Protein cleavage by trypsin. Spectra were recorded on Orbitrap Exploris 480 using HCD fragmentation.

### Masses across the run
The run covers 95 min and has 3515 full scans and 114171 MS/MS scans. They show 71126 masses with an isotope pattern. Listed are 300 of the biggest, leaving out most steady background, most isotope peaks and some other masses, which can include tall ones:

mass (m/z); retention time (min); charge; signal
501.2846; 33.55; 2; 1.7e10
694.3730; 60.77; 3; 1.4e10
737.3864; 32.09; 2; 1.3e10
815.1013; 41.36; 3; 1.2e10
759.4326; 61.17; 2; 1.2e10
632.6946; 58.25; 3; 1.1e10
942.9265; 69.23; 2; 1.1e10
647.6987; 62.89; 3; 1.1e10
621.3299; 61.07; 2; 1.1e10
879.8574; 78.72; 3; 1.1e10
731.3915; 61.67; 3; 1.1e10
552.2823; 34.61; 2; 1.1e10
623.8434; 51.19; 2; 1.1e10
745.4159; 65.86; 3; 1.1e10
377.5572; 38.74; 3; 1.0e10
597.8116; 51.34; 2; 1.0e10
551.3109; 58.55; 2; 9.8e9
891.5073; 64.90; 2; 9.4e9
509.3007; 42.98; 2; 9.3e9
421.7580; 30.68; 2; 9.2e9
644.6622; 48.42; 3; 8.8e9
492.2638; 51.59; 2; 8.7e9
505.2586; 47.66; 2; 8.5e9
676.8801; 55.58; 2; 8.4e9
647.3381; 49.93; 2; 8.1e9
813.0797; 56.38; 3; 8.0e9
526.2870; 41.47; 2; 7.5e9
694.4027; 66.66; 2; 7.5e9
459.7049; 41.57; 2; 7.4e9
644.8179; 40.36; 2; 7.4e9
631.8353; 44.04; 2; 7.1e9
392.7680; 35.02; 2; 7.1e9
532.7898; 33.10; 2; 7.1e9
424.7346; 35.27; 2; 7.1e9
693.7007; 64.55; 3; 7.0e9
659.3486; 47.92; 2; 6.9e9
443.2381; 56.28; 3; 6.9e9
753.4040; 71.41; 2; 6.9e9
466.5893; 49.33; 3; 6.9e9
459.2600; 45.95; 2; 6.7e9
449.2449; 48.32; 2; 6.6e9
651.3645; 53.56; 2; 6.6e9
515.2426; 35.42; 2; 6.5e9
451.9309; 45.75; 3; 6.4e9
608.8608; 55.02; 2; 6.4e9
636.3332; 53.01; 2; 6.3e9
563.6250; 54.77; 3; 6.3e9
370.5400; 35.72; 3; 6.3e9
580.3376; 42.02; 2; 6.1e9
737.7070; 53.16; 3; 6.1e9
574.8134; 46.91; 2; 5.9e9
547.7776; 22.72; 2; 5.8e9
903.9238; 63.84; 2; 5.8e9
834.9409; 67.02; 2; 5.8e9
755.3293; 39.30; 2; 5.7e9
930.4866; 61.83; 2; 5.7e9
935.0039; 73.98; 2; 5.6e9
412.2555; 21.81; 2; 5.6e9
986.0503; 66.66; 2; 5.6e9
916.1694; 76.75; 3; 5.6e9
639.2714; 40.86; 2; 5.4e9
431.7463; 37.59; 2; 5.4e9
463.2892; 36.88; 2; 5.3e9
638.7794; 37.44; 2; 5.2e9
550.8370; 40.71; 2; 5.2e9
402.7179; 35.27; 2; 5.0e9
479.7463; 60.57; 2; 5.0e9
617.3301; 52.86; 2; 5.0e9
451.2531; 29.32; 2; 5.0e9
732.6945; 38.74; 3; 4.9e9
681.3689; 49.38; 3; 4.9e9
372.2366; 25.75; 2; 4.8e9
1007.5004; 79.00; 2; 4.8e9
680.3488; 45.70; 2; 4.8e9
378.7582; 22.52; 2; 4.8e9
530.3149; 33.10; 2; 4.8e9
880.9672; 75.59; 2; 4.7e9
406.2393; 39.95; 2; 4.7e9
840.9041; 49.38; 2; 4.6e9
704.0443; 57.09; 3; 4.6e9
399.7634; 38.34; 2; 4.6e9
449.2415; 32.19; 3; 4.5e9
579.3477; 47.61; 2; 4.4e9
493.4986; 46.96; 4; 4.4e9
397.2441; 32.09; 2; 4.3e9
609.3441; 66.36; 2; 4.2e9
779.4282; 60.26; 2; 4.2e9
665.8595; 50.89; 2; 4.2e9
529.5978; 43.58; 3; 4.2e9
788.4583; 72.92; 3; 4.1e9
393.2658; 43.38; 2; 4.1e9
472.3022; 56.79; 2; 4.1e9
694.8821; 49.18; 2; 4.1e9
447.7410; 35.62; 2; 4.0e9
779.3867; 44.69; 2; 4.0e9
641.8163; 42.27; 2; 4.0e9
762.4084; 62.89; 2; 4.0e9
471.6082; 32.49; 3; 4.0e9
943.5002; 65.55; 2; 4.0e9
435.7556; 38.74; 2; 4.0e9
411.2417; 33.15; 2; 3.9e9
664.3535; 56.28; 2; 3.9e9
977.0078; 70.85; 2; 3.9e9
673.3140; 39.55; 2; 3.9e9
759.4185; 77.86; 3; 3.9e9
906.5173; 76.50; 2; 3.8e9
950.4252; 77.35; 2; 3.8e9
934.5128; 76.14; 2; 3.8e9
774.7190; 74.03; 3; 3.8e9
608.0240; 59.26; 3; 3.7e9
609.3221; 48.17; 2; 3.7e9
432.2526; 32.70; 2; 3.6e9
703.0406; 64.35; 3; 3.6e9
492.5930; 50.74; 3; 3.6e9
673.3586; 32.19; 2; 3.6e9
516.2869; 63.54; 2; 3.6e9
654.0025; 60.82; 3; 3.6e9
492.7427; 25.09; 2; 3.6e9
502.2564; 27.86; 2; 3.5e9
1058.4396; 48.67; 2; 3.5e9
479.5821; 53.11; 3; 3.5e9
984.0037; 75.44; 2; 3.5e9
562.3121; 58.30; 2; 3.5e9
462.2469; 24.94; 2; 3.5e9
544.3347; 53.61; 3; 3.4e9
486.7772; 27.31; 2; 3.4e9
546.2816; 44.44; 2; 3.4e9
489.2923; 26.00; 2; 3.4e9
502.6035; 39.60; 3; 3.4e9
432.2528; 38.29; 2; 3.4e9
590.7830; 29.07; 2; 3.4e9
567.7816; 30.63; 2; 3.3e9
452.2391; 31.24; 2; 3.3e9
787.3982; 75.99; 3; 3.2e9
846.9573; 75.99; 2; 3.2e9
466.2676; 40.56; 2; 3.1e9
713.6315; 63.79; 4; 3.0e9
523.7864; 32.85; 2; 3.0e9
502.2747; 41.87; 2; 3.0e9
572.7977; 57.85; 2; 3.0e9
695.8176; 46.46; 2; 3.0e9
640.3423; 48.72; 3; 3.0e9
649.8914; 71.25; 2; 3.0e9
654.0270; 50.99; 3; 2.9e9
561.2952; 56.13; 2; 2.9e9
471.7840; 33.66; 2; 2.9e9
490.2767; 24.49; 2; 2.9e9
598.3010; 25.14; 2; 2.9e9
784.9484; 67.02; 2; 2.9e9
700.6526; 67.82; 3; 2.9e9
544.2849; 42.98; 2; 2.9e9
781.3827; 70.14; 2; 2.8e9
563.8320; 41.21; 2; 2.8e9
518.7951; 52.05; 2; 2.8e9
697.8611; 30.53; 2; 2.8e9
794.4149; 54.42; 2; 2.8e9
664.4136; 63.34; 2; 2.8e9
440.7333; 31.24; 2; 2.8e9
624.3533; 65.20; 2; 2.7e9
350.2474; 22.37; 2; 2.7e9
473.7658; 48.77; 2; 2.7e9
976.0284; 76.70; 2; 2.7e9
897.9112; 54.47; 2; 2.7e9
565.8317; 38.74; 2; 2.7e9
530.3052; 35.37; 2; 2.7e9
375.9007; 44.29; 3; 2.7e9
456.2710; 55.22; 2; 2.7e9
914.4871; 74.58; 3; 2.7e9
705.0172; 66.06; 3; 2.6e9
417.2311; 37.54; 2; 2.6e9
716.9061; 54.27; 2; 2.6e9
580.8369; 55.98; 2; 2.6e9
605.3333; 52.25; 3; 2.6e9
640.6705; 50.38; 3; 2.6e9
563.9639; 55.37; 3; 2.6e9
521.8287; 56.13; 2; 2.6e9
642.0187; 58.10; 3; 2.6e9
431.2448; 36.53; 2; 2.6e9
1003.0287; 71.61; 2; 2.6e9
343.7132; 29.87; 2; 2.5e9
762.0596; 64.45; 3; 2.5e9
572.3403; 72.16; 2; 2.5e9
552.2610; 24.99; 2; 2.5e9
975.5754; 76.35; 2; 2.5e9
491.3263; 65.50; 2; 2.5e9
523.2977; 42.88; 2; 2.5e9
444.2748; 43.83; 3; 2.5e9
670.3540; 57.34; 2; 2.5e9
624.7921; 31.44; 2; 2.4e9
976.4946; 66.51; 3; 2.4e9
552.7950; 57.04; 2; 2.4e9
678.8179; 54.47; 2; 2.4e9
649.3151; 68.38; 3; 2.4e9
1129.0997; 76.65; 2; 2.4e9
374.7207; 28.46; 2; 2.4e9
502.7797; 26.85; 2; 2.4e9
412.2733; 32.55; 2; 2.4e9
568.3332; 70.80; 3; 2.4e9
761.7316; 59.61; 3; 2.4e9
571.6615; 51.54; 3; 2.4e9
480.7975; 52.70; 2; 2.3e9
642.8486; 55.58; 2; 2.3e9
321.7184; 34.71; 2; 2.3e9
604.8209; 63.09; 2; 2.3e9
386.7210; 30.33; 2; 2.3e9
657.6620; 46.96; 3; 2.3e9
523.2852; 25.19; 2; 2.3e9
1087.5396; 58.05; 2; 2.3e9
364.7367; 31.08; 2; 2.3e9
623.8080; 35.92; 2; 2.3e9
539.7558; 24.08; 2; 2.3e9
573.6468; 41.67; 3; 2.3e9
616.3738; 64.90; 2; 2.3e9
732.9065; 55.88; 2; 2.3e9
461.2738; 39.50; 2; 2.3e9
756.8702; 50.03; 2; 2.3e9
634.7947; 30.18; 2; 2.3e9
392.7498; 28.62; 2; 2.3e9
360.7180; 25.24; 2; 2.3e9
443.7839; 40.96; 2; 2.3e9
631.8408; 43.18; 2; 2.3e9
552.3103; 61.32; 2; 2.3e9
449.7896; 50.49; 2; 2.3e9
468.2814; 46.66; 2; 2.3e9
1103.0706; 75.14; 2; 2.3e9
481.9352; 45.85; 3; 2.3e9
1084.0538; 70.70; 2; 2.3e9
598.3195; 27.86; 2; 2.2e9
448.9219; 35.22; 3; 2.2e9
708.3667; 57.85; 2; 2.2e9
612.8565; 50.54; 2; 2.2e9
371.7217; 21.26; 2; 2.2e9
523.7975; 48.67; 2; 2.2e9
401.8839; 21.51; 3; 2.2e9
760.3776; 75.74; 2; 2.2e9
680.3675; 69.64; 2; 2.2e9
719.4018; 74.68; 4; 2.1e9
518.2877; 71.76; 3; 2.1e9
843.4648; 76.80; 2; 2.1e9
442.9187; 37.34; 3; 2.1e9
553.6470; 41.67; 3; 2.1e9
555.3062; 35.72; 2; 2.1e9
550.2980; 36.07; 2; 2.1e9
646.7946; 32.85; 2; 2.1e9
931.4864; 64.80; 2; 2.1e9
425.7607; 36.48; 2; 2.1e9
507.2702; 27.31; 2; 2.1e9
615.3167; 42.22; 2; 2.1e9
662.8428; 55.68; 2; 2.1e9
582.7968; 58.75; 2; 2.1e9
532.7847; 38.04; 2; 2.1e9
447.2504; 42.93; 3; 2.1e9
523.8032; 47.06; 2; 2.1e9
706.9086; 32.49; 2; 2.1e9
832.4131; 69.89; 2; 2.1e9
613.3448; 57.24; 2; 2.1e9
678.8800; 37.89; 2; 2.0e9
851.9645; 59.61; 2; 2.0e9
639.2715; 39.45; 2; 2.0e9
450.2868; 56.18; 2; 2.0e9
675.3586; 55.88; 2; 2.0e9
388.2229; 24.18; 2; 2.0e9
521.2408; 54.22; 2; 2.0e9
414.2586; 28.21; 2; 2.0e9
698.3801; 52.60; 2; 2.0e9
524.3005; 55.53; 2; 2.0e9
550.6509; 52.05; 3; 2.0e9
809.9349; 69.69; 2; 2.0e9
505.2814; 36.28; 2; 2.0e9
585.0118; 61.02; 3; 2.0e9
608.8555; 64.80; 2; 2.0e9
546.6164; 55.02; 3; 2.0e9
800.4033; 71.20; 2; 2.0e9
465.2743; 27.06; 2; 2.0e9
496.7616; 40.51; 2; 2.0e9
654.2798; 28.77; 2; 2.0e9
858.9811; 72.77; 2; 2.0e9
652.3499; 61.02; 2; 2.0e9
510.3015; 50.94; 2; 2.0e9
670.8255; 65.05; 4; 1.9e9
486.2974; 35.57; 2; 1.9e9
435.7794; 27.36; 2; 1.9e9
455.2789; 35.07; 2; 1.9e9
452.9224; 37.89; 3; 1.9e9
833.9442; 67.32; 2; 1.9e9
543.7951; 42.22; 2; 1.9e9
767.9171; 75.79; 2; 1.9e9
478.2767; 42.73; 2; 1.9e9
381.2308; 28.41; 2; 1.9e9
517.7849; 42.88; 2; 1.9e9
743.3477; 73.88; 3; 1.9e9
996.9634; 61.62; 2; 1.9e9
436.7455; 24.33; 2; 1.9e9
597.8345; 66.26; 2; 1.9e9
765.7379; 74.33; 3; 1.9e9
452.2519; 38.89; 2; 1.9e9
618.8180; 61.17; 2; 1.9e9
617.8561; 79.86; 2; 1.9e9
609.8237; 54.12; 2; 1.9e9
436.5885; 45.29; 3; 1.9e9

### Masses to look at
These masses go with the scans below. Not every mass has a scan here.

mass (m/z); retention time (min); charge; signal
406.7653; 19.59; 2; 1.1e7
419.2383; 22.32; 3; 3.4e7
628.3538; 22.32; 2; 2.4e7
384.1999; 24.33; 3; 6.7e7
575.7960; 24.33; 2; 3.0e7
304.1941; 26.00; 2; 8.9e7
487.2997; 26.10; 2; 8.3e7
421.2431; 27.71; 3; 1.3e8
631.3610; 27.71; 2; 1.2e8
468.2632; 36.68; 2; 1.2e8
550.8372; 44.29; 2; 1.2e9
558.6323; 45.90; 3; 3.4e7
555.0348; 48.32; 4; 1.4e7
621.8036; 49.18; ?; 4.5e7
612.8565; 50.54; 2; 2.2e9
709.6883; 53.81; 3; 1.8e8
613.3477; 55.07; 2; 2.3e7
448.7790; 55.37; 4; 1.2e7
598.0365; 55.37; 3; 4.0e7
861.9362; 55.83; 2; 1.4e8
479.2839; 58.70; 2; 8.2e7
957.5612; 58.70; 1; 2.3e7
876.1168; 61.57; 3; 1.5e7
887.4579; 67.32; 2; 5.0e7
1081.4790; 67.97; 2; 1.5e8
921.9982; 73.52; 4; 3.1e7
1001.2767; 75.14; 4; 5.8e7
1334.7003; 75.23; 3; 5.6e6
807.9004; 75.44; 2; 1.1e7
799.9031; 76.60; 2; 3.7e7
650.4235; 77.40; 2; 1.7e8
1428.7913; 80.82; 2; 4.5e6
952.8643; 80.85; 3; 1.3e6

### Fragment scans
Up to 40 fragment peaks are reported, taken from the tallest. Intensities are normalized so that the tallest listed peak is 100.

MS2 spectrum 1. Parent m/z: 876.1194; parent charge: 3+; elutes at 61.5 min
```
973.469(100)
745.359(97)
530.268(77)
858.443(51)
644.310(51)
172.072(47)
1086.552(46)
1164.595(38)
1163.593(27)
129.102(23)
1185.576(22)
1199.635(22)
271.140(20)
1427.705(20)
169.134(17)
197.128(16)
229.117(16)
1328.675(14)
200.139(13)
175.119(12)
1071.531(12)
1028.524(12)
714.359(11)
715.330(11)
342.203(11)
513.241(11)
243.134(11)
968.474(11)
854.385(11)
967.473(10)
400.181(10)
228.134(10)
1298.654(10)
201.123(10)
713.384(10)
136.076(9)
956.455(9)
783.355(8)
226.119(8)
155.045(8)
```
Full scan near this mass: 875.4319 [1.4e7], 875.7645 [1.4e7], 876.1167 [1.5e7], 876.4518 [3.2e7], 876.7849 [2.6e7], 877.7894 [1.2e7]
Fragment assignments: 175.12 -> y1, 530.27 -> y5, 644.31 -> y6, 745.36 -> y7, 858.44 -> y8, 973.47 -> y9, 1086.55 -> y10, 1199.64 -> y11, 1328.68 -> y12, 172.07 -> b2, 271.14 -> b3, 400.18 -> b4, 715.33 -> b7, 1071.53 -> b10, 1185.58 -> b11, 1298.65 -> b12, 1427.71 -> b13, 714.36 -> b13++, 513.24 -> y5-NH3, 155.05 -> b2-NH3, 200.14 -> internal NI-CO, 201.12 -> internal VE-CO, 228.13 -> internal NI, 229.12 -> internal VE, 243.13 -> internal IE, 342.20 -> internal LLD
First choice: GNVETDVKVENIELLDITNPSGNR (almost certain)

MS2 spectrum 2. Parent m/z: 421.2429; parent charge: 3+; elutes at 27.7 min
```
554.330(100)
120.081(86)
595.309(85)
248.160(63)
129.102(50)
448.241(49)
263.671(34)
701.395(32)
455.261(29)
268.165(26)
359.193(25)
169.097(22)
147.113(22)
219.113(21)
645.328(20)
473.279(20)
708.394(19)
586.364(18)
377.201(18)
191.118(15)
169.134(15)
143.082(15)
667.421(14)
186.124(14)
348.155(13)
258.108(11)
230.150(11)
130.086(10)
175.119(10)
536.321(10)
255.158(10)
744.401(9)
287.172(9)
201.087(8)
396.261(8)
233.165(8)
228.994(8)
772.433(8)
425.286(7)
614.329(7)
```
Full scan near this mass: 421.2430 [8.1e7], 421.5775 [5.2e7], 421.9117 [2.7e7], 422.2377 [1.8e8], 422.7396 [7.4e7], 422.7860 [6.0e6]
Fragment assignments: 147.11 -> y1, 248.16 -> y2, 377.20 -> y3, 448.24 -> y4, 595.31 -> y5, 708.39 -> y6, 287.17 -> b3, 455.26 -> b5, 554.33 -> b6, 667.42 -> b7, 129.10 -> y1-H2O, 130.09 -> y1-NH3, 230.15 -> y2-H2O, 359.19 -> y3-H2O, 536.32 -> b6-H2O, 169.10 -> internal PA, 186.12 -> internal GK, 191.12 -> internal FA-CO, 201.09 -> internal AE, 219.11 -> internal FA, 268.17 -> internal PAV, 348.16 -> internal FAE, 396.26 -> internal KPAV, 120.08 -> imm(F)
First choice: TGKPAVIFAETK (almost certain)

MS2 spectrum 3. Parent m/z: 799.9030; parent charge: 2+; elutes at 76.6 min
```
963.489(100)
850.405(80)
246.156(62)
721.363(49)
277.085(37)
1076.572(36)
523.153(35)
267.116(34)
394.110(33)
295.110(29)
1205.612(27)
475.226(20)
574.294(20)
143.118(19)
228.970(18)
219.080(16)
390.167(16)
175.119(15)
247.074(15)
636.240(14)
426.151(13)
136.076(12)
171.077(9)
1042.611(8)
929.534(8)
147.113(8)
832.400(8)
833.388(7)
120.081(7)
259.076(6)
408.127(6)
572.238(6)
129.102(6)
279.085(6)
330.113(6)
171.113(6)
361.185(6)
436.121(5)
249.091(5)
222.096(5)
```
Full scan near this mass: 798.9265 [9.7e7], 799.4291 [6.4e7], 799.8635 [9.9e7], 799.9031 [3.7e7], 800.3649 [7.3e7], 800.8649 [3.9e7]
Fragment assignments: 147.11 -> y1, 929.53 -> y9, 1042.61 -> y10, 295.11 -> b2, 426.15 -> b3, 129.10 -> y1-H2O, 267.12 -> a2, 136.08 -> imm(Y)
First choice: MYMMLDEALAIVAK (highly likely)

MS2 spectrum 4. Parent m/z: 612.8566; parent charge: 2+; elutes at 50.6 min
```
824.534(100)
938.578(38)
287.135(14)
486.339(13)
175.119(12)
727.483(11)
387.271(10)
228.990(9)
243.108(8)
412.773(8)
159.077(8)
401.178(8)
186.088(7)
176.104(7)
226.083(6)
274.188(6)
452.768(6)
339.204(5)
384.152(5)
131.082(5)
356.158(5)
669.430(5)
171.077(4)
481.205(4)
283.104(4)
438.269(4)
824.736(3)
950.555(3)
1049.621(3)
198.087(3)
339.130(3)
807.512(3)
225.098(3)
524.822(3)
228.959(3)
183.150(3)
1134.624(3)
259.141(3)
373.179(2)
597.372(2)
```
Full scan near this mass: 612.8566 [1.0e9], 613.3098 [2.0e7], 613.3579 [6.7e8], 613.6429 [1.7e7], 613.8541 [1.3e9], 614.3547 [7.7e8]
Fragment assignments: 175.12 -> y1, 274.19 -> y2, 387.27 -> y3, 486.34 -> y4, 727.48 -> y6, 824.53 -> y7, 412.77 -> y7++, 938.58 -> y8, 159.08 -> b2, 287.14 -> b3, 401.18 -> b4, 597.37 -> y5-NH3, 807.51 -> y7-NH3, 384.15 -> b4-NH3, 481.21 -> b5-NH3, 131.08 -> a2, 259.14 -> a3, 186.09 -> internal GQ, 243.11 -> internal QN, 339.20 -> internal PLQ, 438.27 -> internal PLQV
First choice: TGQNPLQVLVR (more likely than not); alternatively TGQNPIQVLVR (less likely)

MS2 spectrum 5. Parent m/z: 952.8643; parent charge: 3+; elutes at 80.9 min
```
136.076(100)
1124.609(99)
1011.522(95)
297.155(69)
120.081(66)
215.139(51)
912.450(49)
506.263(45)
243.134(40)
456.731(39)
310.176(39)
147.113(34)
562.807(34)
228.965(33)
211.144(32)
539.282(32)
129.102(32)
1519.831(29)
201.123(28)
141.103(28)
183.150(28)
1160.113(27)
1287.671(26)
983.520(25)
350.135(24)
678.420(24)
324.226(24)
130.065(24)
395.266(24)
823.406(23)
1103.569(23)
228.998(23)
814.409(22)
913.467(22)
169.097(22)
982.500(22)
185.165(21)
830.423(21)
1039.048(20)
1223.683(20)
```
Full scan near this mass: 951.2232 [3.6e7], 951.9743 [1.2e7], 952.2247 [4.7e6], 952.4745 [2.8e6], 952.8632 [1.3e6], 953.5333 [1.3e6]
Fragment assignments: 912.45 -> b8, 456.73 -> b8++, 1011.52 -> b9, 506.26 -> b9++, 1124.61 -> b10, 562.81 -> b10++, 1287.67 -> b11, 823.41 -> b15++, 201.12 -> y2-H2O, 814.41 -> b15-H2O++, 324.23 -> internal LPI, 350.14 -> internal YAD, 395.27 -> internal LALP, 136.08 -> imm(Y)
First choice: IRENAEQAVIYADATLALPILATSLIS (about even)

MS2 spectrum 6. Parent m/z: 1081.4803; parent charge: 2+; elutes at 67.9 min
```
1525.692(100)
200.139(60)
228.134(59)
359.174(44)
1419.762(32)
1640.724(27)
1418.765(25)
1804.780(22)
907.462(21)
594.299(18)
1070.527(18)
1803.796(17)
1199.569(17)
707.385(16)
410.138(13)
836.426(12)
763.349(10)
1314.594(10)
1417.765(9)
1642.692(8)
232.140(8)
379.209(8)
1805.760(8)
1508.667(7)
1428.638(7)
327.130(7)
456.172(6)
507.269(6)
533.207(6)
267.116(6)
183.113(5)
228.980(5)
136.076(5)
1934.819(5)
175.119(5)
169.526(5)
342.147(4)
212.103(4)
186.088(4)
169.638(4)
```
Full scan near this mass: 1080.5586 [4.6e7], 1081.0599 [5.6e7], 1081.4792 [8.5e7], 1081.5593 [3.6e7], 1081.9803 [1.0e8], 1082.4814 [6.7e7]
Fragment assignments: 175.12 -> y1, 232.14 -> y2, 379.21 -> y3, 507.27 -> y4, 594.30 -> y5, 707.39 -> y6, 836.43 -> y7, 907.46 -> y8, 1070.53 -> y9, 1199.57 -> y10, 1314.59 -> y11, 1428.64 -> y12, 1525.69 -> y13, 763.35 -> y13++, 1640.72 -> y14, 1803.80 -> y15, 1934.82 -> y16, 228.13 -> b2, 359.17 -> b3, 1508.67 -> y13-NH3, 342.15 -> b3-NH3, 200.14 -> a2, 212.10 -> internal PN, 327.13 -> internal DPN, 410.14 -> internal MYD, 456.17 -> internal PNDE, 136.08 -> imm(Y)
First choice: NLMYDPNDEYAELSQFGR (highly likely); alternatively NLMYDPNDEYAEISQFGR (less likely)

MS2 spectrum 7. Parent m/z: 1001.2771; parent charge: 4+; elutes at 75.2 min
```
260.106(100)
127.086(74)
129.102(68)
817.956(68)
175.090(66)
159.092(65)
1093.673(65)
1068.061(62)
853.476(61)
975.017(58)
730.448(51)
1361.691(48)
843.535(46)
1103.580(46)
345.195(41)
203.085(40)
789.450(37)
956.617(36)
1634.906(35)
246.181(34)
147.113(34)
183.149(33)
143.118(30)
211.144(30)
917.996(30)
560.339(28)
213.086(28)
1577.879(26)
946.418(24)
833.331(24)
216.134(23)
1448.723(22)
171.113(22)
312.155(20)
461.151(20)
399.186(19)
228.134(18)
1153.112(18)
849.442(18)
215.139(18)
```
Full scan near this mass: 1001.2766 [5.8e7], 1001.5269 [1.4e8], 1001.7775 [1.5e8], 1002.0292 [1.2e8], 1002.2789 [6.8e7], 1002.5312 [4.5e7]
Fragment assignments: nothing assigned
First choice: none found

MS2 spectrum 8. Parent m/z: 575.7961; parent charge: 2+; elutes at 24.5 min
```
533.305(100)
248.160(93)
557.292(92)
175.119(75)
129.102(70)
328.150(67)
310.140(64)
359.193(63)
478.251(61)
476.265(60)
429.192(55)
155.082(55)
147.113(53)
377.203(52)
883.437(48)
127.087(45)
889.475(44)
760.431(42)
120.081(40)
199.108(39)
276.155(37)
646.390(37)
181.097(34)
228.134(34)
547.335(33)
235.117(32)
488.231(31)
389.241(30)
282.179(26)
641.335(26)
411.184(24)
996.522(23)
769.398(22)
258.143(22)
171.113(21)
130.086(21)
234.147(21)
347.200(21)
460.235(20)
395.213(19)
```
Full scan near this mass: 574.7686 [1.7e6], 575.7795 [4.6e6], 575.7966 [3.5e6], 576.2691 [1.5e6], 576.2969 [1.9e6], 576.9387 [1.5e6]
Fragment assignments: 175.12 -> y1, 641.34 -> y5, 769.40 -> y6, 883.44 -> y7, 996.52 -> y8, 155.08 -> b2, 127.09 -> a2
First choice: GPLNQTIHDR (highly likely)

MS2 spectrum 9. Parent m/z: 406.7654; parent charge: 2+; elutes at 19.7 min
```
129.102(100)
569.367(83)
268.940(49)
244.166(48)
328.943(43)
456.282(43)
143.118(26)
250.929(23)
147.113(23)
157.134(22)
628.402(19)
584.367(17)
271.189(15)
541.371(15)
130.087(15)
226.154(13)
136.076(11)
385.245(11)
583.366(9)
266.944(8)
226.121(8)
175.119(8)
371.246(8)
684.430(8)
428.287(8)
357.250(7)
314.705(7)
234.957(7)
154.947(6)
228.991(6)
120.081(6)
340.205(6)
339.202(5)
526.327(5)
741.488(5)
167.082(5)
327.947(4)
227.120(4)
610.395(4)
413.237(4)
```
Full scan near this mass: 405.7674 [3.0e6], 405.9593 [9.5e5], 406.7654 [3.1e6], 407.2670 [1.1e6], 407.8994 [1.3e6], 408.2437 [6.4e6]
Fragment assignments: 147.11 -> y1, 244.17 -> y2, 357.25 -> y3, 456.28 -> b5, 569.37 -> b6, 129.10 -> y1-H2O, 130.09 -> y1-NH3, 226.15 -> y2-H2O, 226.12 -> b3-H2O, 428.29 -> a5, 541.37 -> a6
First choice: GSVVIIPK (about even)

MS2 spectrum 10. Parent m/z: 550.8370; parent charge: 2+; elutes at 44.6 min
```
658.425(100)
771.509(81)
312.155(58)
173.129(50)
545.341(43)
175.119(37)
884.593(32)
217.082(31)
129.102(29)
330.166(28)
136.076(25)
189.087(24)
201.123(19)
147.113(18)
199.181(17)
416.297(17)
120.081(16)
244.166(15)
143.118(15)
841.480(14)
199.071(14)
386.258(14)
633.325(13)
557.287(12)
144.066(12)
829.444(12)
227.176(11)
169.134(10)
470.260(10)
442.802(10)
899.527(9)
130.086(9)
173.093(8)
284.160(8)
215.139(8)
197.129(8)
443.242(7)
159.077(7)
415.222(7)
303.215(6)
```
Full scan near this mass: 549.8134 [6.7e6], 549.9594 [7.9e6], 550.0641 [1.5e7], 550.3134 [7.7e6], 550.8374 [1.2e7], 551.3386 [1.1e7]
Fragment assignments: nothing assigned
First choice: no peptide assigned

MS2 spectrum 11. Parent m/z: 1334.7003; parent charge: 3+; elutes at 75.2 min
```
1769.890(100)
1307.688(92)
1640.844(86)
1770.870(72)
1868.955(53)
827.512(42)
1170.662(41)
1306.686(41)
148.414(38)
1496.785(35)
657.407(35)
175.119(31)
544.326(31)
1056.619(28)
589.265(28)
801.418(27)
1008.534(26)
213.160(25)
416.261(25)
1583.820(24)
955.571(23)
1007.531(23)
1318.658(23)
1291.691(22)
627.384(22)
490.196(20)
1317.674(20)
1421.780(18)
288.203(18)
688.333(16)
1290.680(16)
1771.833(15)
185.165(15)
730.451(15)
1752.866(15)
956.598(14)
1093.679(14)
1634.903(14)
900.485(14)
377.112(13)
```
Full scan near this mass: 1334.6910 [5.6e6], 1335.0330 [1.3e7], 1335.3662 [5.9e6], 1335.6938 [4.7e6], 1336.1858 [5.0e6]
Fragment assignments: nothing assigned
First choice: not identified

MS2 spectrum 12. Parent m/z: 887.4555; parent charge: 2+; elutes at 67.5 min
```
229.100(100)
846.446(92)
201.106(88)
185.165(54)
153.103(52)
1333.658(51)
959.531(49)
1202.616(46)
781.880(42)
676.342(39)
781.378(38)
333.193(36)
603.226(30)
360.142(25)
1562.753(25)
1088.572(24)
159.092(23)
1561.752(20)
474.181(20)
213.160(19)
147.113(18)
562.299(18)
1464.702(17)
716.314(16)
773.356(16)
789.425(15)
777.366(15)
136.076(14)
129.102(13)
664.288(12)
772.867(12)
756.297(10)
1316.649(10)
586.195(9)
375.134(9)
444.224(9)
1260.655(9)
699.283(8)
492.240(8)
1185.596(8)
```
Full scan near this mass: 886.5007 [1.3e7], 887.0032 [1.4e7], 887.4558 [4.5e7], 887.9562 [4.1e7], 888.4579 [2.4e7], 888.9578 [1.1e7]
Fragment assignments: 147.11 -> y1, 333.19 -> y2, 562.30 -> y4, 676.34 -> y5, 789.43 -> y6, 846.45 -> y7, 959.53 -> y8, 1088.57 -> y9, 1202.62 -> y10, 1333.66 -> y11, 1464.70 -> y12, 1561.75 -> y13, 781.38 -> y13++, 213.16 -> b2, 129.10 -> y1-H2O, 444.22 -> y3-NH3, 1185.60 -> y10-NH3, 772.87 -> y13-NH3++, 185.17 -> a2, 201.11 -> internal PM-CO, 229.10 -> internal PM, 360.14 -> internal PMM, 375.13 -> internal MNE, 474.18 -> internal PMMN, 603.23 -> internal PMMNE, 716.31 -> internal PMMNEL, 159.09 -> imm(W), 781.88 -> y13++ iso1, 1562.75 -> y13 iso1
First choice: LVPMMNELGINTQWK (almost certain)

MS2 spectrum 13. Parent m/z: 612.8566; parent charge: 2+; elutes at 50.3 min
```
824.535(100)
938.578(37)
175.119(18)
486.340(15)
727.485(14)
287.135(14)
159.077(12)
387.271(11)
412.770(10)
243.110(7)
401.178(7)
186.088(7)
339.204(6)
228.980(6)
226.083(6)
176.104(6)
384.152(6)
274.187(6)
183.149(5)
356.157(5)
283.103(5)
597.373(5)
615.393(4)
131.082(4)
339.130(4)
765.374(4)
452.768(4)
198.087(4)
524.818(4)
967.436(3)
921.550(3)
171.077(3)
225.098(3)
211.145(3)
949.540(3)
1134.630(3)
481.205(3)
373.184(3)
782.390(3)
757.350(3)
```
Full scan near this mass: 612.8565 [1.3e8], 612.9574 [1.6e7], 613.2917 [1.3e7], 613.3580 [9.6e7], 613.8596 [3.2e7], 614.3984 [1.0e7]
Fragment assignments: 175.12 -> y1, 274.19 -> y2, 387.27 -> y3, 486.34 -> y4, 727.49 -> y6, 824.54 -> y7, 412.77 -> y7++, 938.58 -> y8, 159.08 -> b2, 287.14 -> b3, 401.18 -> b4, 597.37 -> y5-NH3, 921.55 -> y8-NH3, 384.15 -> b4-NH3, 481.21 -> b5-NH3, 131.08 -> a2, 373.18 -> a4, 183.15 -> internal PL-CO, 186.09 -> internal GQ, 211.15 -> internal PL, 243.11 -> internal QN, 339.20 -> internal PLQ
First choice: TGQNPLQVLVR (more likely than not); alternatively TGQNPIQVLVR (less likely)

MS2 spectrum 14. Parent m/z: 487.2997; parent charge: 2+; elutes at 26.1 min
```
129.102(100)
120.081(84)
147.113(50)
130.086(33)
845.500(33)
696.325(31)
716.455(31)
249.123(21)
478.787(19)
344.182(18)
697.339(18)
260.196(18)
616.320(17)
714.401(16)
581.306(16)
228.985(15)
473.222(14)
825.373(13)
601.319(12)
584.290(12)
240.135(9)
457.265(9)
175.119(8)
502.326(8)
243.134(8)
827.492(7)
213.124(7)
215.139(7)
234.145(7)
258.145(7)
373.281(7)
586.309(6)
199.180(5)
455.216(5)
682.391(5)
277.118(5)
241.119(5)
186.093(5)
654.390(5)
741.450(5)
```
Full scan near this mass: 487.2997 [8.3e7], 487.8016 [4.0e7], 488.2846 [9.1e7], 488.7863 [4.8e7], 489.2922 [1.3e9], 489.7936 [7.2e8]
Fragment assignments: 147.11 -> y1, 260.20 -> y2, 373.28 -> y3, 502.33 -> y4, 716.46 -> y6, 845.50 -> y7, 258.15 -> b2, 601.32 -> b5, 714.40 -> b6, 827.49 -> b7, 129.10 -> y1-H2O, 130.09 -> y1-NH3, 240.14 -> b2-H2O, 241.12 -> b2-NH3, 584.29 -> b5-NH3, 478.79 -> p-NH3++, 344.18 -> internal ETI, 457.27 -> internal TIEI, 473.22 -> internal ETIE
First choice: KETIEIIK (almost certain)

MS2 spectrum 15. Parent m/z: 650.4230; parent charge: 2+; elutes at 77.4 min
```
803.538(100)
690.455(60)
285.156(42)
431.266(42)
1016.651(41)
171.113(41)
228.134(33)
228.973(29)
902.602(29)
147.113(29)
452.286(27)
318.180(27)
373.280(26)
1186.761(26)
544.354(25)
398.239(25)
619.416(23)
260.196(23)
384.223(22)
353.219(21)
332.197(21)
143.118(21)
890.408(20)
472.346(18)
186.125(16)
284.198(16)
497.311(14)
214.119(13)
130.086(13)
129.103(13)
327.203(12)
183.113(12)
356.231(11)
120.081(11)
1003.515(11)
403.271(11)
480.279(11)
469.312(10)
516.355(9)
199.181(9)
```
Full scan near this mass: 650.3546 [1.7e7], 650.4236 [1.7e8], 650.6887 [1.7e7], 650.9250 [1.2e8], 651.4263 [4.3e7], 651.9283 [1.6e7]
Fragment assignments: 147.11 -> y1, 260.20 -> y2, 373.28 -> y3, 472.35 -> y4, 619.42 -> y5, 690.46 -> y6, 803.54 -> y7, 902.60 -> y8, 1016.65 -> y9, 1186.76 -> y11, 171.11 -> b2, 284.20 -> b3, 398.24 -> b4, 497.31 -> b5, 129.10 -> y1-H2O, 130.09 -> y1-NH3, 480.28 -> b5-NH3, 143.12 -> a2, 469.31 -> a5, 186.13 -> internal NV-CO, 214.12 -> internal NV, 228.13 -> internal LN, 285.16 -> internal GLN, 318.18 -> internal AFV, 327.20 -> internal LNV, 332.20 -> internal LAF, 384.22 -> internal GLNV, 431.27 -> internal VLAF, 120.08 -> imm(F)
First choice: IGLNVLAFVLIK (almost certain)

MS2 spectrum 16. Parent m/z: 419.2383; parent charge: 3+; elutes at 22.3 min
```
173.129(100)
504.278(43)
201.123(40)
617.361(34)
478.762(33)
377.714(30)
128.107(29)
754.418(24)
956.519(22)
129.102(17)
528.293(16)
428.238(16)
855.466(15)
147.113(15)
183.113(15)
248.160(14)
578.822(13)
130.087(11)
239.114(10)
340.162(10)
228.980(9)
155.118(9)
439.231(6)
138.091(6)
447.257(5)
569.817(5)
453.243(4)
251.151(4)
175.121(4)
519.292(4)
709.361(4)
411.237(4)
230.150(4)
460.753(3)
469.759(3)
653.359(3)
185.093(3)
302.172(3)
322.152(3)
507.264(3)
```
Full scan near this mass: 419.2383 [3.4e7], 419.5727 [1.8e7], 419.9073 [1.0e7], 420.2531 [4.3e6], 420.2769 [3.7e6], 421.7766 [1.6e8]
Fragment assignments: 147.11 -> y1, 248.16 -> y2, 447.26 -> y4, 504.28 -> y5, 617.36 -> y6, 754.42 -> y7, 377.71 -> y7++, 855.47 -> y8, 428.24 -> y8++, 956.52 -> y9, 478.76 -> y9++, 528.29 -> y10++, 578.82 -> y11++, 201.12 -> b2, 129.10 -> y1-H2O, 130.09 -> y1-NH3, 230.15 -> y2-H2O, 469.76 -> y9-H2O++, 519.29 -> y10-H2O++, 569.82 -> y11-H2O++, 183.11 -> b2-H2O, 173.13 -> a2, 239.11 -> internal TH, 251.15 -> internal HI, 302.17 -> internal TVT, 322.15 -> internal TTH-H2O, 340.16 -> internal TTH, 439.23 -> internal VTTH, 453.24 -> internal TTHI
First choice: VTVTTHIGAQTK (almost certain)

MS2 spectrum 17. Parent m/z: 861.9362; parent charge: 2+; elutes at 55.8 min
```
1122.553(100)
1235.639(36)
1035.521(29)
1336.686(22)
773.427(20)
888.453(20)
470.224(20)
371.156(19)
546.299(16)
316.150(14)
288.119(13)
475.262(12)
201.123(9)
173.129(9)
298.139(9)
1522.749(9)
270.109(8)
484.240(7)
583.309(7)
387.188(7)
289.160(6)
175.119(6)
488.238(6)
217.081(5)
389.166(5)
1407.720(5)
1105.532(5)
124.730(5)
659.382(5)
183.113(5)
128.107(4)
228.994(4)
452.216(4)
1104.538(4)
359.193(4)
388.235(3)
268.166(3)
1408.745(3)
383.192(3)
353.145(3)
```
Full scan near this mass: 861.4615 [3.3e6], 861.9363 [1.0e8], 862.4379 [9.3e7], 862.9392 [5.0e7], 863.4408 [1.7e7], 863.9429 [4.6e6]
Fragment assignments: 175.12 -> y1, 289.16 -> y2, 475.26 -> y4, 546.30 -> y5, 659.38 -> y6, 773.43 -> y7, 888.45 -> y8, 1035.52 -> y9, 1122.55 -> y10, 1235.64 -> y11, 1336.69 -> y12, 1407.72 -> y13, 1522.75 -> y14, 201.12 -> b2, 316.15 -> b3, 387.19 -> b4, 488.24 -> b5, 1104.54 -> y10-H2O, 1105.53 -> y10-NH3, 183.11 -> b2-H2O, 298.14 -> b3-H2O, 470.22 -> b5-H2O, 583.31 -> b6-H2O, 173.13 -> a2, 359.19 -> a4, 217.08 -> internal TD, 270.11 -> internal TDA-H2O, 288.12 -> internal TDA, 389.17 -> internal TDAT
First choice: VTDATISFDNIASVNR (almost certain)

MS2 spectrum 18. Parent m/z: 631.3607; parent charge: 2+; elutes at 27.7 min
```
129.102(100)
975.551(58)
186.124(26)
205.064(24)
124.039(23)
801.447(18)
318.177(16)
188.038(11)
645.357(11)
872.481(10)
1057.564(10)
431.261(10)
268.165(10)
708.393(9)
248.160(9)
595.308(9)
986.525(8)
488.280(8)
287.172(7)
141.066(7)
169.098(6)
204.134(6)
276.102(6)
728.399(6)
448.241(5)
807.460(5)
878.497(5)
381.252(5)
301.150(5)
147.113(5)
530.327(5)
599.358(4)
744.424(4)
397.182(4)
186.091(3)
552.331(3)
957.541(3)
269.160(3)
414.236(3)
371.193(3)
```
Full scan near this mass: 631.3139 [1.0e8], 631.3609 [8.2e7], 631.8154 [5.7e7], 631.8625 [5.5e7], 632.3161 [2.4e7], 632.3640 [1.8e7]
The same neutral mass as scan 2, at another charge and at about the same time. The peaks in common include scan 2's b3, y1, y2, y4, y5 and y6.
Fragment assignments: 147.11 -> y1, 248.16 -> y2, 448.24 -> y4, 595.31 -> y5, 708.39 -> y6, 807.46 -> y7, 878.50 -> y8, 975.55 -> y9, 488.28 -> y9++, 552.33 -> y10++, 287.17 -> b3, 129.10 -> y1-H2O, 957.54 -> y9-H2O, 141.07 -> b2-H2O, 269.16 -> b3-H2O, 268.17 -> internal PAV, 381.25 -> internal PAVI, 599.36 -> internal PAVIFA
First choice: TGKPAVIFAETK (almost certain)

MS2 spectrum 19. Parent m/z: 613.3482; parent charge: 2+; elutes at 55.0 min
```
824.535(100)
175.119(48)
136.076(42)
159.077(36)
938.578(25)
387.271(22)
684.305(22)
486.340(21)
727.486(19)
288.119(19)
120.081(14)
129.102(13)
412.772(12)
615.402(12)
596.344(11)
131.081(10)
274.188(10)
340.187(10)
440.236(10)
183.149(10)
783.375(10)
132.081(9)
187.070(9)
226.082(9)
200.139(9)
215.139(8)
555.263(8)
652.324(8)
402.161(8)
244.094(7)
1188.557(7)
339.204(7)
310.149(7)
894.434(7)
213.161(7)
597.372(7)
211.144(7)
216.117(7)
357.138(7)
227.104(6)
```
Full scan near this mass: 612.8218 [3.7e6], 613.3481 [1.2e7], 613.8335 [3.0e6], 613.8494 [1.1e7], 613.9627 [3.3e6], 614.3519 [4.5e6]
Fragment assignments: 175.12 -> y1, 274.19 -> y2, 387.27 -> y3, 486.34 -> y4, 727.49 -> y6, 824.54 -> y7, 412.77 -> y7++, 938.58 -> y8, 159.08 -> b2, 288.12 -> b3, 402.16 -> b4, 597.37 -> y5-NH3, 131.08 -> a2, 183.15 -> internal PL-CO, 187.07 -> internal GQ[Deamidated], 211.14 -> internal PL, 213.16 -> internal VL, 244.09 -> internal Q[Deamidated]N, 339.20 -> internal PLQ
First choice: TGQ[Deamidated]NPLQVLVR (more likely than not); alternatively TGQ[Deamidated]NPIQVLVR (less likely)

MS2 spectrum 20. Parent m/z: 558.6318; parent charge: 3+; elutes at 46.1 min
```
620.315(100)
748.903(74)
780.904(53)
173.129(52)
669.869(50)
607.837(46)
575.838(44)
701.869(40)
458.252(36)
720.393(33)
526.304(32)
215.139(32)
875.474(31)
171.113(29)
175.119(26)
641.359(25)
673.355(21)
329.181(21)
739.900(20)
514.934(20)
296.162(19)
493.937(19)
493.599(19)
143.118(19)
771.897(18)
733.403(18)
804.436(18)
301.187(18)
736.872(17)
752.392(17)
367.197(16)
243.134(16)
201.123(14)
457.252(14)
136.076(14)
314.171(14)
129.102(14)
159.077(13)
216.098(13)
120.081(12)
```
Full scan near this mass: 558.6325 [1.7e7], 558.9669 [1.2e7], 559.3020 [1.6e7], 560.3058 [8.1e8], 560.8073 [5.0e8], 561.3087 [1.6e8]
Fragment assignments: 175.12 -> y1, 457.25 -> y4, 607.84 -> y10++, 673.36 -> y11++, 701.87 -> y12++, 752.39 -> y13++, 780.90 -> y14++, 171.11 -> b2, 329.18 -> b4, 575.84 -> y10-CH4SO++, 641.36 -> y11-CH4SO++, 669.87 -> y12-CH4SO++, 720.39 -> y13-CH4SO++, 748.90 -> y14-CH4SO++, 771.90 -> y14-H2O++, 143.12 -> a2, 301.19 -> a4, 216.10 -> internal GTG
First choice: LGTGMVELLM[Oxidation]RPANR (almost certain)

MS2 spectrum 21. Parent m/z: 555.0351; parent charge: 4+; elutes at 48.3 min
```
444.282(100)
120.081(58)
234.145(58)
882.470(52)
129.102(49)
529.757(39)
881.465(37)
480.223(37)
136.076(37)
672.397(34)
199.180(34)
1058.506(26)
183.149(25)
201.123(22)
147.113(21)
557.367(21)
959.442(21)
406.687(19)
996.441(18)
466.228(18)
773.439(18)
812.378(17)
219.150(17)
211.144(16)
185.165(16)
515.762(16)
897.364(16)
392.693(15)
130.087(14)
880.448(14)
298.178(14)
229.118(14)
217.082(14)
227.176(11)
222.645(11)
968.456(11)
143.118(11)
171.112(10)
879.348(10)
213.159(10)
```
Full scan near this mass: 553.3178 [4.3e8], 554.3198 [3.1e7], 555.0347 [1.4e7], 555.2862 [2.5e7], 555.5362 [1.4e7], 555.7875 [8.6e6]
Fragment assignments: 147.11 -> y1, 234.15 -> y2, 444.28 -> y4, 222.65 -> y4++, 557.37 -> y5, 672.40 -> y6, 773.44 -> y7, 812.38 -> b7, 406.69 -> b7++, 959.44 -> b8, 480.22 -> b8++, 1058.51 -> b9, 529.76 -> b9++, 129.10 -> y1-H2O, 130.09 -> y1-NH3, 143.12 -> internal IG-CO, 171.11 -> internal IG, 183.15 -> internal IP-CO, 185.17 -> internal VI-CO, 201.12 -> internal IS, 211.14 -> internal IP, 213.16 -> internal VI, 217.08 -> internal DT, 229.12 -> internal DI, 298.18 -> internal PIS, 120.08 -> imm(F)
First choice: MKDHSNVFVIGDTTDIPISK (highly likely)

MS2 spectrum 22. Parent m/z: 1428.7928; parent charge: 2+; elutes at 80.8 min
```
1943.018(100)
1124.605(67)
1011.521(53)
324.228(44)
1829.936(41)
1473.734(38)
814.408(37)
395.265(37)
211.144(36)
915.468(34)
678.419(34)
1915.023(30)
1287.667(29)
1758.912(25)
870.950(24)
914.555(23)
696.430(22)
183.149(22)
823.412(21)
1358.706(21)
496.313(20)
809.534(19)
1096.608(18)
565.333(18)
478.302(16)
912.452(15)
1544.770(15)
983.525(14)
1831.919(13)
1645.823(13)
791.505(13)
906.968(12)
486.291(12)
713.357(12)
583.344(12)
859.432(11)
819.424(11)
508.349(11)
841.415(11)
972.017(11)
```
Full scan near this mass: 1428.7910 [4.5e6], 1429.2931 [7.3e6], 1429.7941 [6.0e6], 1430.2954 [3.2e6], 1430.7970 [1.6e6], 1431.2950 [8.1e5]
Fragment assignments: 914.56 -> y9, 713.36 -> b6, 841.42 -> b7, 912.45 -> b8, 1011.52 -> b9, 1124.61 -> b10, 1287.67 -> b11, 1358.71 -> b12, 1473.73 -> b13, 1544.77 -> b14, 1645.82 -> b15, 823.41 -> b15++, 1758.91 -> b16, 1829.94 -> b17, 915.47 -> b17++, 1943.02 -> b18, 972.02 -> b18++, 814.41 -> b15-H2O++, 870.95 -> b16-H2O++, 983.53 -> a9, 1096.61 -> a10, 1915.02 -> a18, 183.15 -> internal LP-CO, 211.14 -> internal LP, 324.23 -> internal LPI, 395.27 -> internal LALP, 496.31 -> internal PILAT, 583.34 -> internal PILATS
First choice: IRENAEQAVIYADATLALPILATSLIS (almost certain)

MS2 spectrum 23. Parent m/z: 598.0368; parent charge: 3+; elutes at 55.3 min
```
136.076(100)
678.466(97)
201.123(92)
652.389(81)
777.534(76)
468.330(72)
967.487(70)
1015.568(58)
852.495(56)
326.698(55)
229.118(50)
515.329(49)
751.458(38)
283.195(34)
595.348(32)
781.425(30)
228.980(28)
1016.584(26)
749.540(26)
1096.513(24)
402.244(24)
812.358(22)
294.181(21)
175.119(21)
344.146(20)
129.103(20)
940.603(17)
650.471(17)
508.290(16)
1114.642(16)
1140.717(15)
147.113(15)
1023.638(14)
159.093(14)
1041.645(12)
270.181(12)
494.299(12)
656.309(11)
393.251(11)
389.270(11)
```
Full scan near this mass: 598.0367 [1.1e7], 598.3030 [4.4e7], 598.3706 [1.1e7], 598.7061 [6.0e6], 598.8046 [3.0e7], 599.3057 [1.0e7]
Fragment assignments: 175.12 -> y1, 402.24 -> y3, 515.33 -> y4, 652.39 -> y5, 326.70 -> y5++, 751.46 -> y6, 1015.57 -> y8, 508.29 -> y8++, 1114.64 -> y9, 468.33 -> b4, 283.20 -> b5++, 678.47 -> b6, 777.53 -> b7, 389.27 -> b7++, 940.60 -> b8, 1041.65 -> b9, 1140.72 -> b10, 1023.64 -> b9-H2O, 650.47 -> a6, 749.54 -> a7, 201.12 -> internal TV, 136.08 -> imm(Y)
First choice: RVIVPLVYTVHLLNR (almost certain)

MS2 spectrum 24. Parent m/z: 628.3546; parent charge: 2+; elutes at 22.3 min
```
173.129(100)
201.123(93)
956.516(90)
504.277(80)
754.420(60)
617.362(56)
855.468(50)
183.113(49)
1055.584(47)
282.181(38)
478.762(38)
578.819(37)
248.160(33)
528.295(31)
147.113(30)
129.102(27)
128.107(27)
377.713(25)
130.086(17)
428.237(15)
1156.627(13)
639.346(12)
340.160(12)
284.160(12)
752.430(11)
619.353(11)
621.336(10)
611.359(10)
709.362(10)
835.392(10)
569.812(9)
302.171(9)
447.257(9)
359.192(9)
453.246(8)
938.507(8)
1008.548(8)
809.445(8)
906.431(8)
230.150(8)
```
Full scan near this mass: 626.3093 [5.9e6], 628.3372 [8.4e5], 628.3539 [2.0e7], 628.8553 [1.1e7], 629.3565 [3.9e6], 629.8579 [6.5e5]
Same neutral mass as scan 16, in a different charge state and at about the same time. The peaks in common include scan 16's y7, y7++, y8, y8++, y9, y9++, y10++ and y11++.
Fragment assignments: 147.11 -> y1, 248.16 -> y2, 447.26 -> y4, 504.28 -> y5, 617.36 -> y6, 754.42 -> y7, 377.71 -> y7++, 855.47 -> y8, 428.24 -> y8++, 956.52 -> y9, 478.76 -> y9++, 1055.58 -> y10, 528.30 -> y10++, 1156.63 -> y11, 578.82 -> y11++, 201.12 -> b2, 639.35 -> b6, 752.43 -> b7, 809.45 -> b8, 1008.55 -> b10, 129.10 -> y1-H2O, 130.09 -> y1-NH3, 230.15 -> y2-H2O, 359.19 -> y3-NH3, 938.51 -> y9-H2O, 569.81 -> y11-H2O++, 183.11 -> b2-H2O, 282.18 -> b3-H2O, 621.34 -> b6-H2O, 173.13 -> a2, 619.35 -> p-H2O++, 284.16 -> internal TVT-H2O, 302.17 -> internal TVT, 340.16 -> internal TTH, 453.25 -> internal TTHI
First choice: VTVTTHIGAQTK (almost certain)

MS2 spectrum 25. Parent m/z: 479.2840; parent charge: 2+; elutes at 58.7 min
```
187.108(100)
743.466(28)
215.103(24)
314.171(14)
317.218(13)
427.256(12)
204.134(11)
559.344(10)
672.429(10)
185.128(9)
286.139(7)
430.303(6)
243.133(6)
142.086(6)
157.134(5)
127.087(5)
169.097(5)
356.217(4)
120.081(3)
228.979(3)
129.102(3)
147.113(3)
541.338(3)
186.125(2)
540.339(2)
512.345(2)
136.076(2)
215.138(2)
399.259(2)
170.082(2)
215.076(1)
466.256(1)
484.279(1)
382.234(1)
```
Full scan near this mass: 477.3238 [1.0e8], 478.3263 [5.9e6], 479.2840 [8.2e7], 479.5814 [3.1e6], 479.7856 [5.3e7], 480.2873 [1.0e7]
Fragment assignments: 147.11 -> y1, 204.13 -> y2, 317.22 -> y3, 430.30 -> y4, 559.34 -> y5, 672.43 -> y6, 743.47 -> y7, 215.10 -> b2, 286.14 -> b3, 129.10 -> y1-H2O, 186.13 -> y2-H2O, 541.34 -> y5-H2O, 187.11 -> a2, 157.13 -> internal AL-CO, 185.13 -> internal AL, 215.14 -> internal LE-CO, 243.13 -> internal LE, 314.17 -> internal ALE, 356.22 -> internal LEL, 427.26 -> internal ALEL
First choice: DVALELLGK (almost certain)

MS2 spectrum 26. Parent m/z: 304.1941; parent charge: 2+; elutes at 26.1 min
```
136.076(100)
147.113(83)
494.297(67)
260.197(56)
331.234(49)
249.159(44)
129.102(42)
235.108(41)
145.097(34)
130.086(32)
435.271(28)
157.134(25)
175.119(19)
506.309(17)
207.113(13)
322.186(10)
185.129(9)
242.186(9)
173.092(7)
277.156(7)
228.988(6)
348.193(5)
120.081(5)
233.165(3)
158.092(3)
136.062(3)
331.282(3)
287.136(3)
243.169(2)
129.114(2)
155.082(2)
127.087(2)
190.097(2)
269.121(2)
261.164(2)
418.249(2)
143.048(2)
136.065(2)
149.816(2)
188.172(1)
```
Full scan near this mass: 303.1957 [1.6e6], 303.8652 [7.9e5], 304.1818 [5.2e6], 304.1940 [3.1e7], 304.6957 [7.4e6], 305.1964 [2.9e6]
Fragment assignments: nothing assigned
First choice: unidentified

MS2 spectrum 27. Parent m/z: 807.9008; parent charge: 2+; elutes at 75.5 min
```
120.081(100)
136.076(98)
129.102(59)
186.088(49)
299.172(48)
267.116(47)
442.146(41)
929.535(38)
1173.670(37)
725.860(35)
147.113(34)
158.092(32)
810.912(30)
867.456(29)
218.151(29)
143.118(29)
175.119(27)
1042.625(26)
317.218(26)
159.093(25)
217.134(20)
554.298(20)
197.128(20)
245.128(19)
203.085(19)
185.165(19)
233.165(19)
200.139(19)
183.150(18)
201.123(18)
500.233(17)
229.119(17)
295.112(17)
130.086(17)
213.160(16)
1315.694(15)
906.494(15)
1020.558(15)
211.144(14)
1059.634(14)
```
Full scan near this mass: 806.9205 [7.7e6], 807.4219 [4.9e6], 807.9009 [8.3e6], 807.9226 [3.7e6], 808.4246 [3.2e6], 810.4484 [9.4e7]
Against scan 3, the neutral mass is about 16.00 Da heavier. Recurring here: scan 3's b2, y1, y9 and y10. Moved by the same mass: scan 3's b3 to 442.15.
Fragment assignments: 147.11 -> y1, 218.15 -> y2, 317.22 -> y3, 929.54 -> y9, 1042.63 -> y10, 1173.67 -> y11, 295.11 -> b2, 442.15 -> b3, 129.10 -> y1-H2O, 130.09 -> y1-NH3, 200.14 -> y2-H2O, 201.12 -> y2-NH3, 267.12 -> a2, 136.08 -> imm(Y)
First choice: MYM[Oxidation]MLDEALAIVAK (almost certain)

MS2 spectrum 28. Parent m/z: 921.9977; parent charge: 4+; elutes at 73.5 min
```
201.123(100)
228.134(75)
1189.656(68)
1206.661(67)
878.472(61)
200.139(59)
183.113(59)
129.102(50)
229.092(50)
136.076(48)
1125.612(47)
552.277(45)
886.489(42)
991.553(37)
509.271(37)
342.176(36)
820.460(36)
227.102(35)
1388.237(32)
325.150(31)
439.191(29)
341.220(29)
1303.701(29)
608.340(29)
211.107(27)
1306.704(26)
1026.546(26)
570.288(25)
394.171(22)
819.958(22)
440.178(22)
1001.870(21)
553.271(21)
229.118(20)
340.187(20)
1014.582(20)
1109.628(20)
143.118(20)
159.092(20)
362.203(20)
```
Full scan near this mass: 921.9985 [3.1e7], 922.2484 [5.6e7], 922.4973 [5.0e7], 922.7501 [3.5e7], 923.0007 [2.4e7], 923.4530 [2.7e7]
Fragment assignments: 362.20 -> y4, 509.27 -> y5, 608.34 -> y6, 878.47 -> y9, 991.55 -> y10, 1189.66 -> y12, 1303.70 -> y13, 1206.66 -> y22++, 1306.70 -> y24++, 1388.24 -> y25++, 229.12 -> b2, 570.29 -> b5, 1026.55 -> b27+++, 129.10 -> y1-H2O, 200.14 -> y2-H2O, 211.11 -> b2-H2O, 325.15 -> b3-H2O, 439.19 -> b4-H2O, 440.18 -> b4-NH3, 552.28 -> b5-H2O, 201.12 -> a2, 227.10 -> internal EP, 228.13 -> internal NL, 229.09 -> internal NN, 340.19 -> internal PEL, 341.22 -> internal NLI, 342.18 -> internal NNL, 136.08 -> imm(Y), 159.09 -> imm(W)
First choice: EVNNLINIYAEPELK[Methyl]EKWAINPTLGNVVFGSAK (less likely); alternatively EVNNLINIYAEPELKEK[Methyl]WAINPTLGNVVFGSAK (less likely)

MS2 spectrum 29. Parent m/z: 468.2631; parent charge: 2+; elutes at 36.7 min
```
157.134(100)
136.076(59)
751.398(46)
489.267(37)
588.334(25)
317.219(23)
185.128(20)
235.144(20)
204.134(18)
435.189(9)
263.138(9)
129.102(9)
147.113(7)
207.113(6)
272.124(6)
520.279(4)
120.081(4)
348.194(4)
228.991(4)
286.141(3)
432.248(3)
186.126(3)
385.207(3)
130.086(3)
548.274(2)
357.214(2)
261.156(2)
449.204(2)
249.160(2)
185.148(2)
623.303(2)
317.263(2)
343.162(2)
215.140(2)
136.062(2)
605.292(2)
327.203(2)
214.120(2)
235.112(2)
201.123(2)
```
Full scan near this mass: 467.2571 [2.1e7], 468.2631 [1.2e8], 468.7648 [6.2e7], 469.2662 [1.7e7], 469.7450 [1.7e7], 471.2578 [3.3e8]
Fragment assignments: 147.11 -> y1, 204.13 -> y2, 317.22 -> y3, 432.25 -> y4, 489.27 -> y5, 588.33 -> y6, 751.40 -> y7, 185.13 -> b2, 348.19 -> b3, 129.10 -> y1-H2O, 130.09 -> y1-NH3, 186.13 -> y2-H2O, 157.13 -> a2, 235.14 -> internal YV-CO, 263.14 -> internal YV, 272.12 -> internal VGD, 286.14 -> internal GDL, 343.16 -> internal GDLG, 385.21 -> internal VGDL, 435.19 -> internal YVGD, 136.08 -> imm(Y)
First choice: AIYVGDLGK (almost certain)

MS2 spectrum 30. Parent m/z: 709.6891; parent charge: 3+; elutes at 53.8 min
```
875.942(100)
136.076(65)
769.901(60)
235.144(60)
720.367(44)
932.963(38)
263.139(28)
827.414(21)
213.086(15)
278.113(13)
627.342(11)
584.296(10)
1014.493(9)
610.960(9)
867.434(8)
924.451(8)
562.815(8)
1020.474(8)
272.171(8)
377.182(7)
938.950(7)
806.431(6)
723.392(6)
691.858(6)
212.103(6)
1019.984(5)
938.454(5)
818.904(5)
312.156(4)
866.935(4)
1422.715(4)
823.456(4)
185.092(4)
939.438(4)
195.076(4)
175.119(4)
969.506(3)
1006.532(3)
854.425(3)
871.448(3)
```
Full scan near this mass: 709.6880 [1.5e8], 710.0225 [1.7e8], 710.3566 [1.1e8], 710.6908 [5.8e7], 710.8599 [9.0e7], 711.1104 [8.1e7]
Fragment assignments: 175.12 -> y1, 272.17 -> y2, 823.46 -> y6, 562.82 -> y9++, 691.86 -> y11++, 720.37 -> y12++, 769.90 -> y13++, 827.41 -> y14++, 875.94 -> y15++, 584.30 -> y15+++, 932.96 -> y16++, 1014.49 -> y17++, 263.14 -> b2, 377.18 -> b3, 806.43 -> y6-NH3, 818.90 -> y14-NH3++, 866.94 -> y15-H2O++, 867.43 -> y15-NH3++, 924.45 -> y16-NH3++, 235.14 -> a2, 185.09 -> internal PD-CO, 212.10 -> internal NP, 213.09 -> internal PD, 278.11 -> internal YN, 312.16 -> internal PDV, 136.08 -> imm(Y)
First choice: VYNPDVGEETSITFFRPR (almost certain)

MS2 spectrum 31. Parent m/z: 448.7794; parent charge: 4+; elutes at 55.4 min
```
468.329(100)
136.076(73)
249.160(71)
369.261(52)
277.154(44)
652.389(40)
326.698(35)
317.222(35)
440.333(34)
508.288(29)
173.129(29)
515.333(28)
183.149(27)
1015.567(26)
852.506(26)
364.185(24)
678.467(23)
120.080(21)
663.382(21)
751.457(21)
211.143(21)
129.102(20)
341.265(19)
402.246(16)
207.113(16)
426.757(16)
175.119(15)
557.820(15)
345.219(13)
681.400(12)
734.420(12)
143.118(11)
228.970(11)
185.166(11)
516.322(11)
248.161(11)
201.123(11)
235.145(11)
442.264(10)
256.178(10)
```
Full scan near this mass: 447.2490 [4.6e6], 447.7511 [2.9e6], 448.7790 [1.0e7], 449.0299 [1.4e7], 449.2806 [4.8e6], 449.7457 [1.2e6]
The same neutral mass as scan 23, in a different charge state and at about the same time. Recurring here: scan 23's y1, y3, y4, y5, y5++, y6, y8 and y8++.
Fragment assignments: 175.12 -> y1, 402.25 -> y3, 515.33 -> y4, 652.39 -> y5, 326.70 -> y5++, 751.46 -> y6, 852.51 -> y7, 426.76 -> y7++, 1015.57 -> y8, 508.29 -> y8++, 557.82 -> y9++, 442.26 -> y11+++, 256.18 -> b2, 369.26 -> b3, 468.33 -> b4, 678.47 -> b6, 120.08 -> b2-NH3++, 341.27 -> a3, 440.33 -> a4, 173.13 -> internal TV-CO, 183.15 -> internal PL-CO, 201.12 -> internal TV, 211.14 -> internal PL, 364.19 -> internal VYT, 136.08 -> imm(Y)
First choice: RVIVPLVYTVHLLNR (almost certain)

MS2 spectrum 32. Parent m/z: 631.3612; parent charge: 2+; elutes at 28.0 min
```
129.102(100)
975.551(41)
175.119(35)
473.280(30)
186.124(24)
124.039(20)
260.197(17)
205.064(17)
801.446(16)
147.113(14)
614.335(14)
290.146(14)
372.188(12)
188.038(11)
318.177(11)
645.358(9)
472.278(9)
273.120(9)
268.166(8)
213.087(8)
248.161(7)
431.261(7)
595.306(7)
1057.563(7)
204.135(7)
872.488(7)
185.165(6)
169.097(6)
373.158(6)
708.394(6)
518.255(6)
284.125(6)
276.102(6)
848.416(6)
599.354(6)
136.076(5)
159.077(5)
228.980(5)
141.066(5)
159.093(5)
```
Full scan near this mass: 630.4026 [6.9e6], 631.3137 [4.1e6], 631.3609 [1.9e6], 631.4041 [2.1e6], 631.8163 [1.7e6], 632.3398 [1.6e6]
Same neutral mass as scan 2, in a different charge state and at about the same time. The peaks in common include that scan's y1, y2, y5 and y6.
Fragment assignments: 147.11 -> y1, 248.16 -> y2, 595.31 -> y5, 708.39 -> y6, 975.55 -> y9, 159.08 -> b2, 129.10 -> y1-H2O, 141.07 -> b2-H2O
First choice: TGKPAVIFAETK (almost certain)

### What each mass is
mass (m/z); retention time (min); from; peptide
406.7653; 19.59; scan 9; GSVVIIPK (only a guess)
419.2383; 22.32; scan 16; VTVTTHIGAQTK
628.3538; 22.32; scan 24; VTVTTHIGAQTK
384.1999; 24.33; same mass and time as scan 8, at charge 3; GPLNQTIHDR
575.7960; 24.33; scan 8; GPLNQTIHDR
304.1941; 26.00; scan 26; unassigned
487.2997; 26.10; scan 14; KETIEIIK
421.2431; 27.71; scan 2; TGKPAVIFAETK
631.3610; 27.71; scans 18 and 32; TGKPAVIFAETK
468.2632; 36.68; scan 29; AIYVGDLGK
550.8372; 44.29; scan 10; unassigned
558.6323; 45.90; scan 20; LGTGMVELLM[Oxidation]RPANR
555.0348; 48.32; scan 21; MKDHSNVFVIGDTTDIPISK
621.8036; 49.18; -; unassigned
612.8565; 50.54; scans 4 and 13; TGQNPLQVLVR (I or L uncertain)
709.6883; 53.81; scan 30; VYNPDVGEETSITFFRPR
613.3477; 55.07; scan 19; TGQ[Deamidated]NPLQVLVR (I or L uncertain)
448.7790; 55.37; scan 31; RVIVPLVYTVHLLNR
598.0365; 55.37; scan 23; RVIVPLVYTVHLLNR
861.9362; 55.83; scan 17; VTDATISFDNIASVNR
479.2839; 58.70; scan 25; DVALELLGK
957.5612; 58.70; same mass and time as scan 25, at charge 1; DVALELLGK
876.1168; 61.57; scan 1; GNVETDVKVENIELLDITNPSGNR
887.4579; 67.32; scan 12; LVPMMNELGINTQWK
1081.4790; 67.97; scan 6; NLMYDPNDEYAELSQFGR
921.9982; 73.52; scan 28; EVNNLINIYAEPELK[Methyl]EKWAINPTLGNVVFGSAK (only a guess)
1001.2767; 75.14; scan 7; unassigned
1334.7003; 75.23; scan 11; unassigned
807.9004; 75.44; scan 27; MYM[Oxidation]MLDEALAIVAK
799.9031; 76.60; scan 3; MYMMLDEALAIVAK
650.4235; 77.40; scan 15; IGLNVLAFVLIK
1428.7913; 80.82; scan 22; IRENAEQAVIYADATLALPILATSLIS
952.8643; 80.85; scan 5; IRENAEQAVIYADATLALPILATSLIS (uncertain)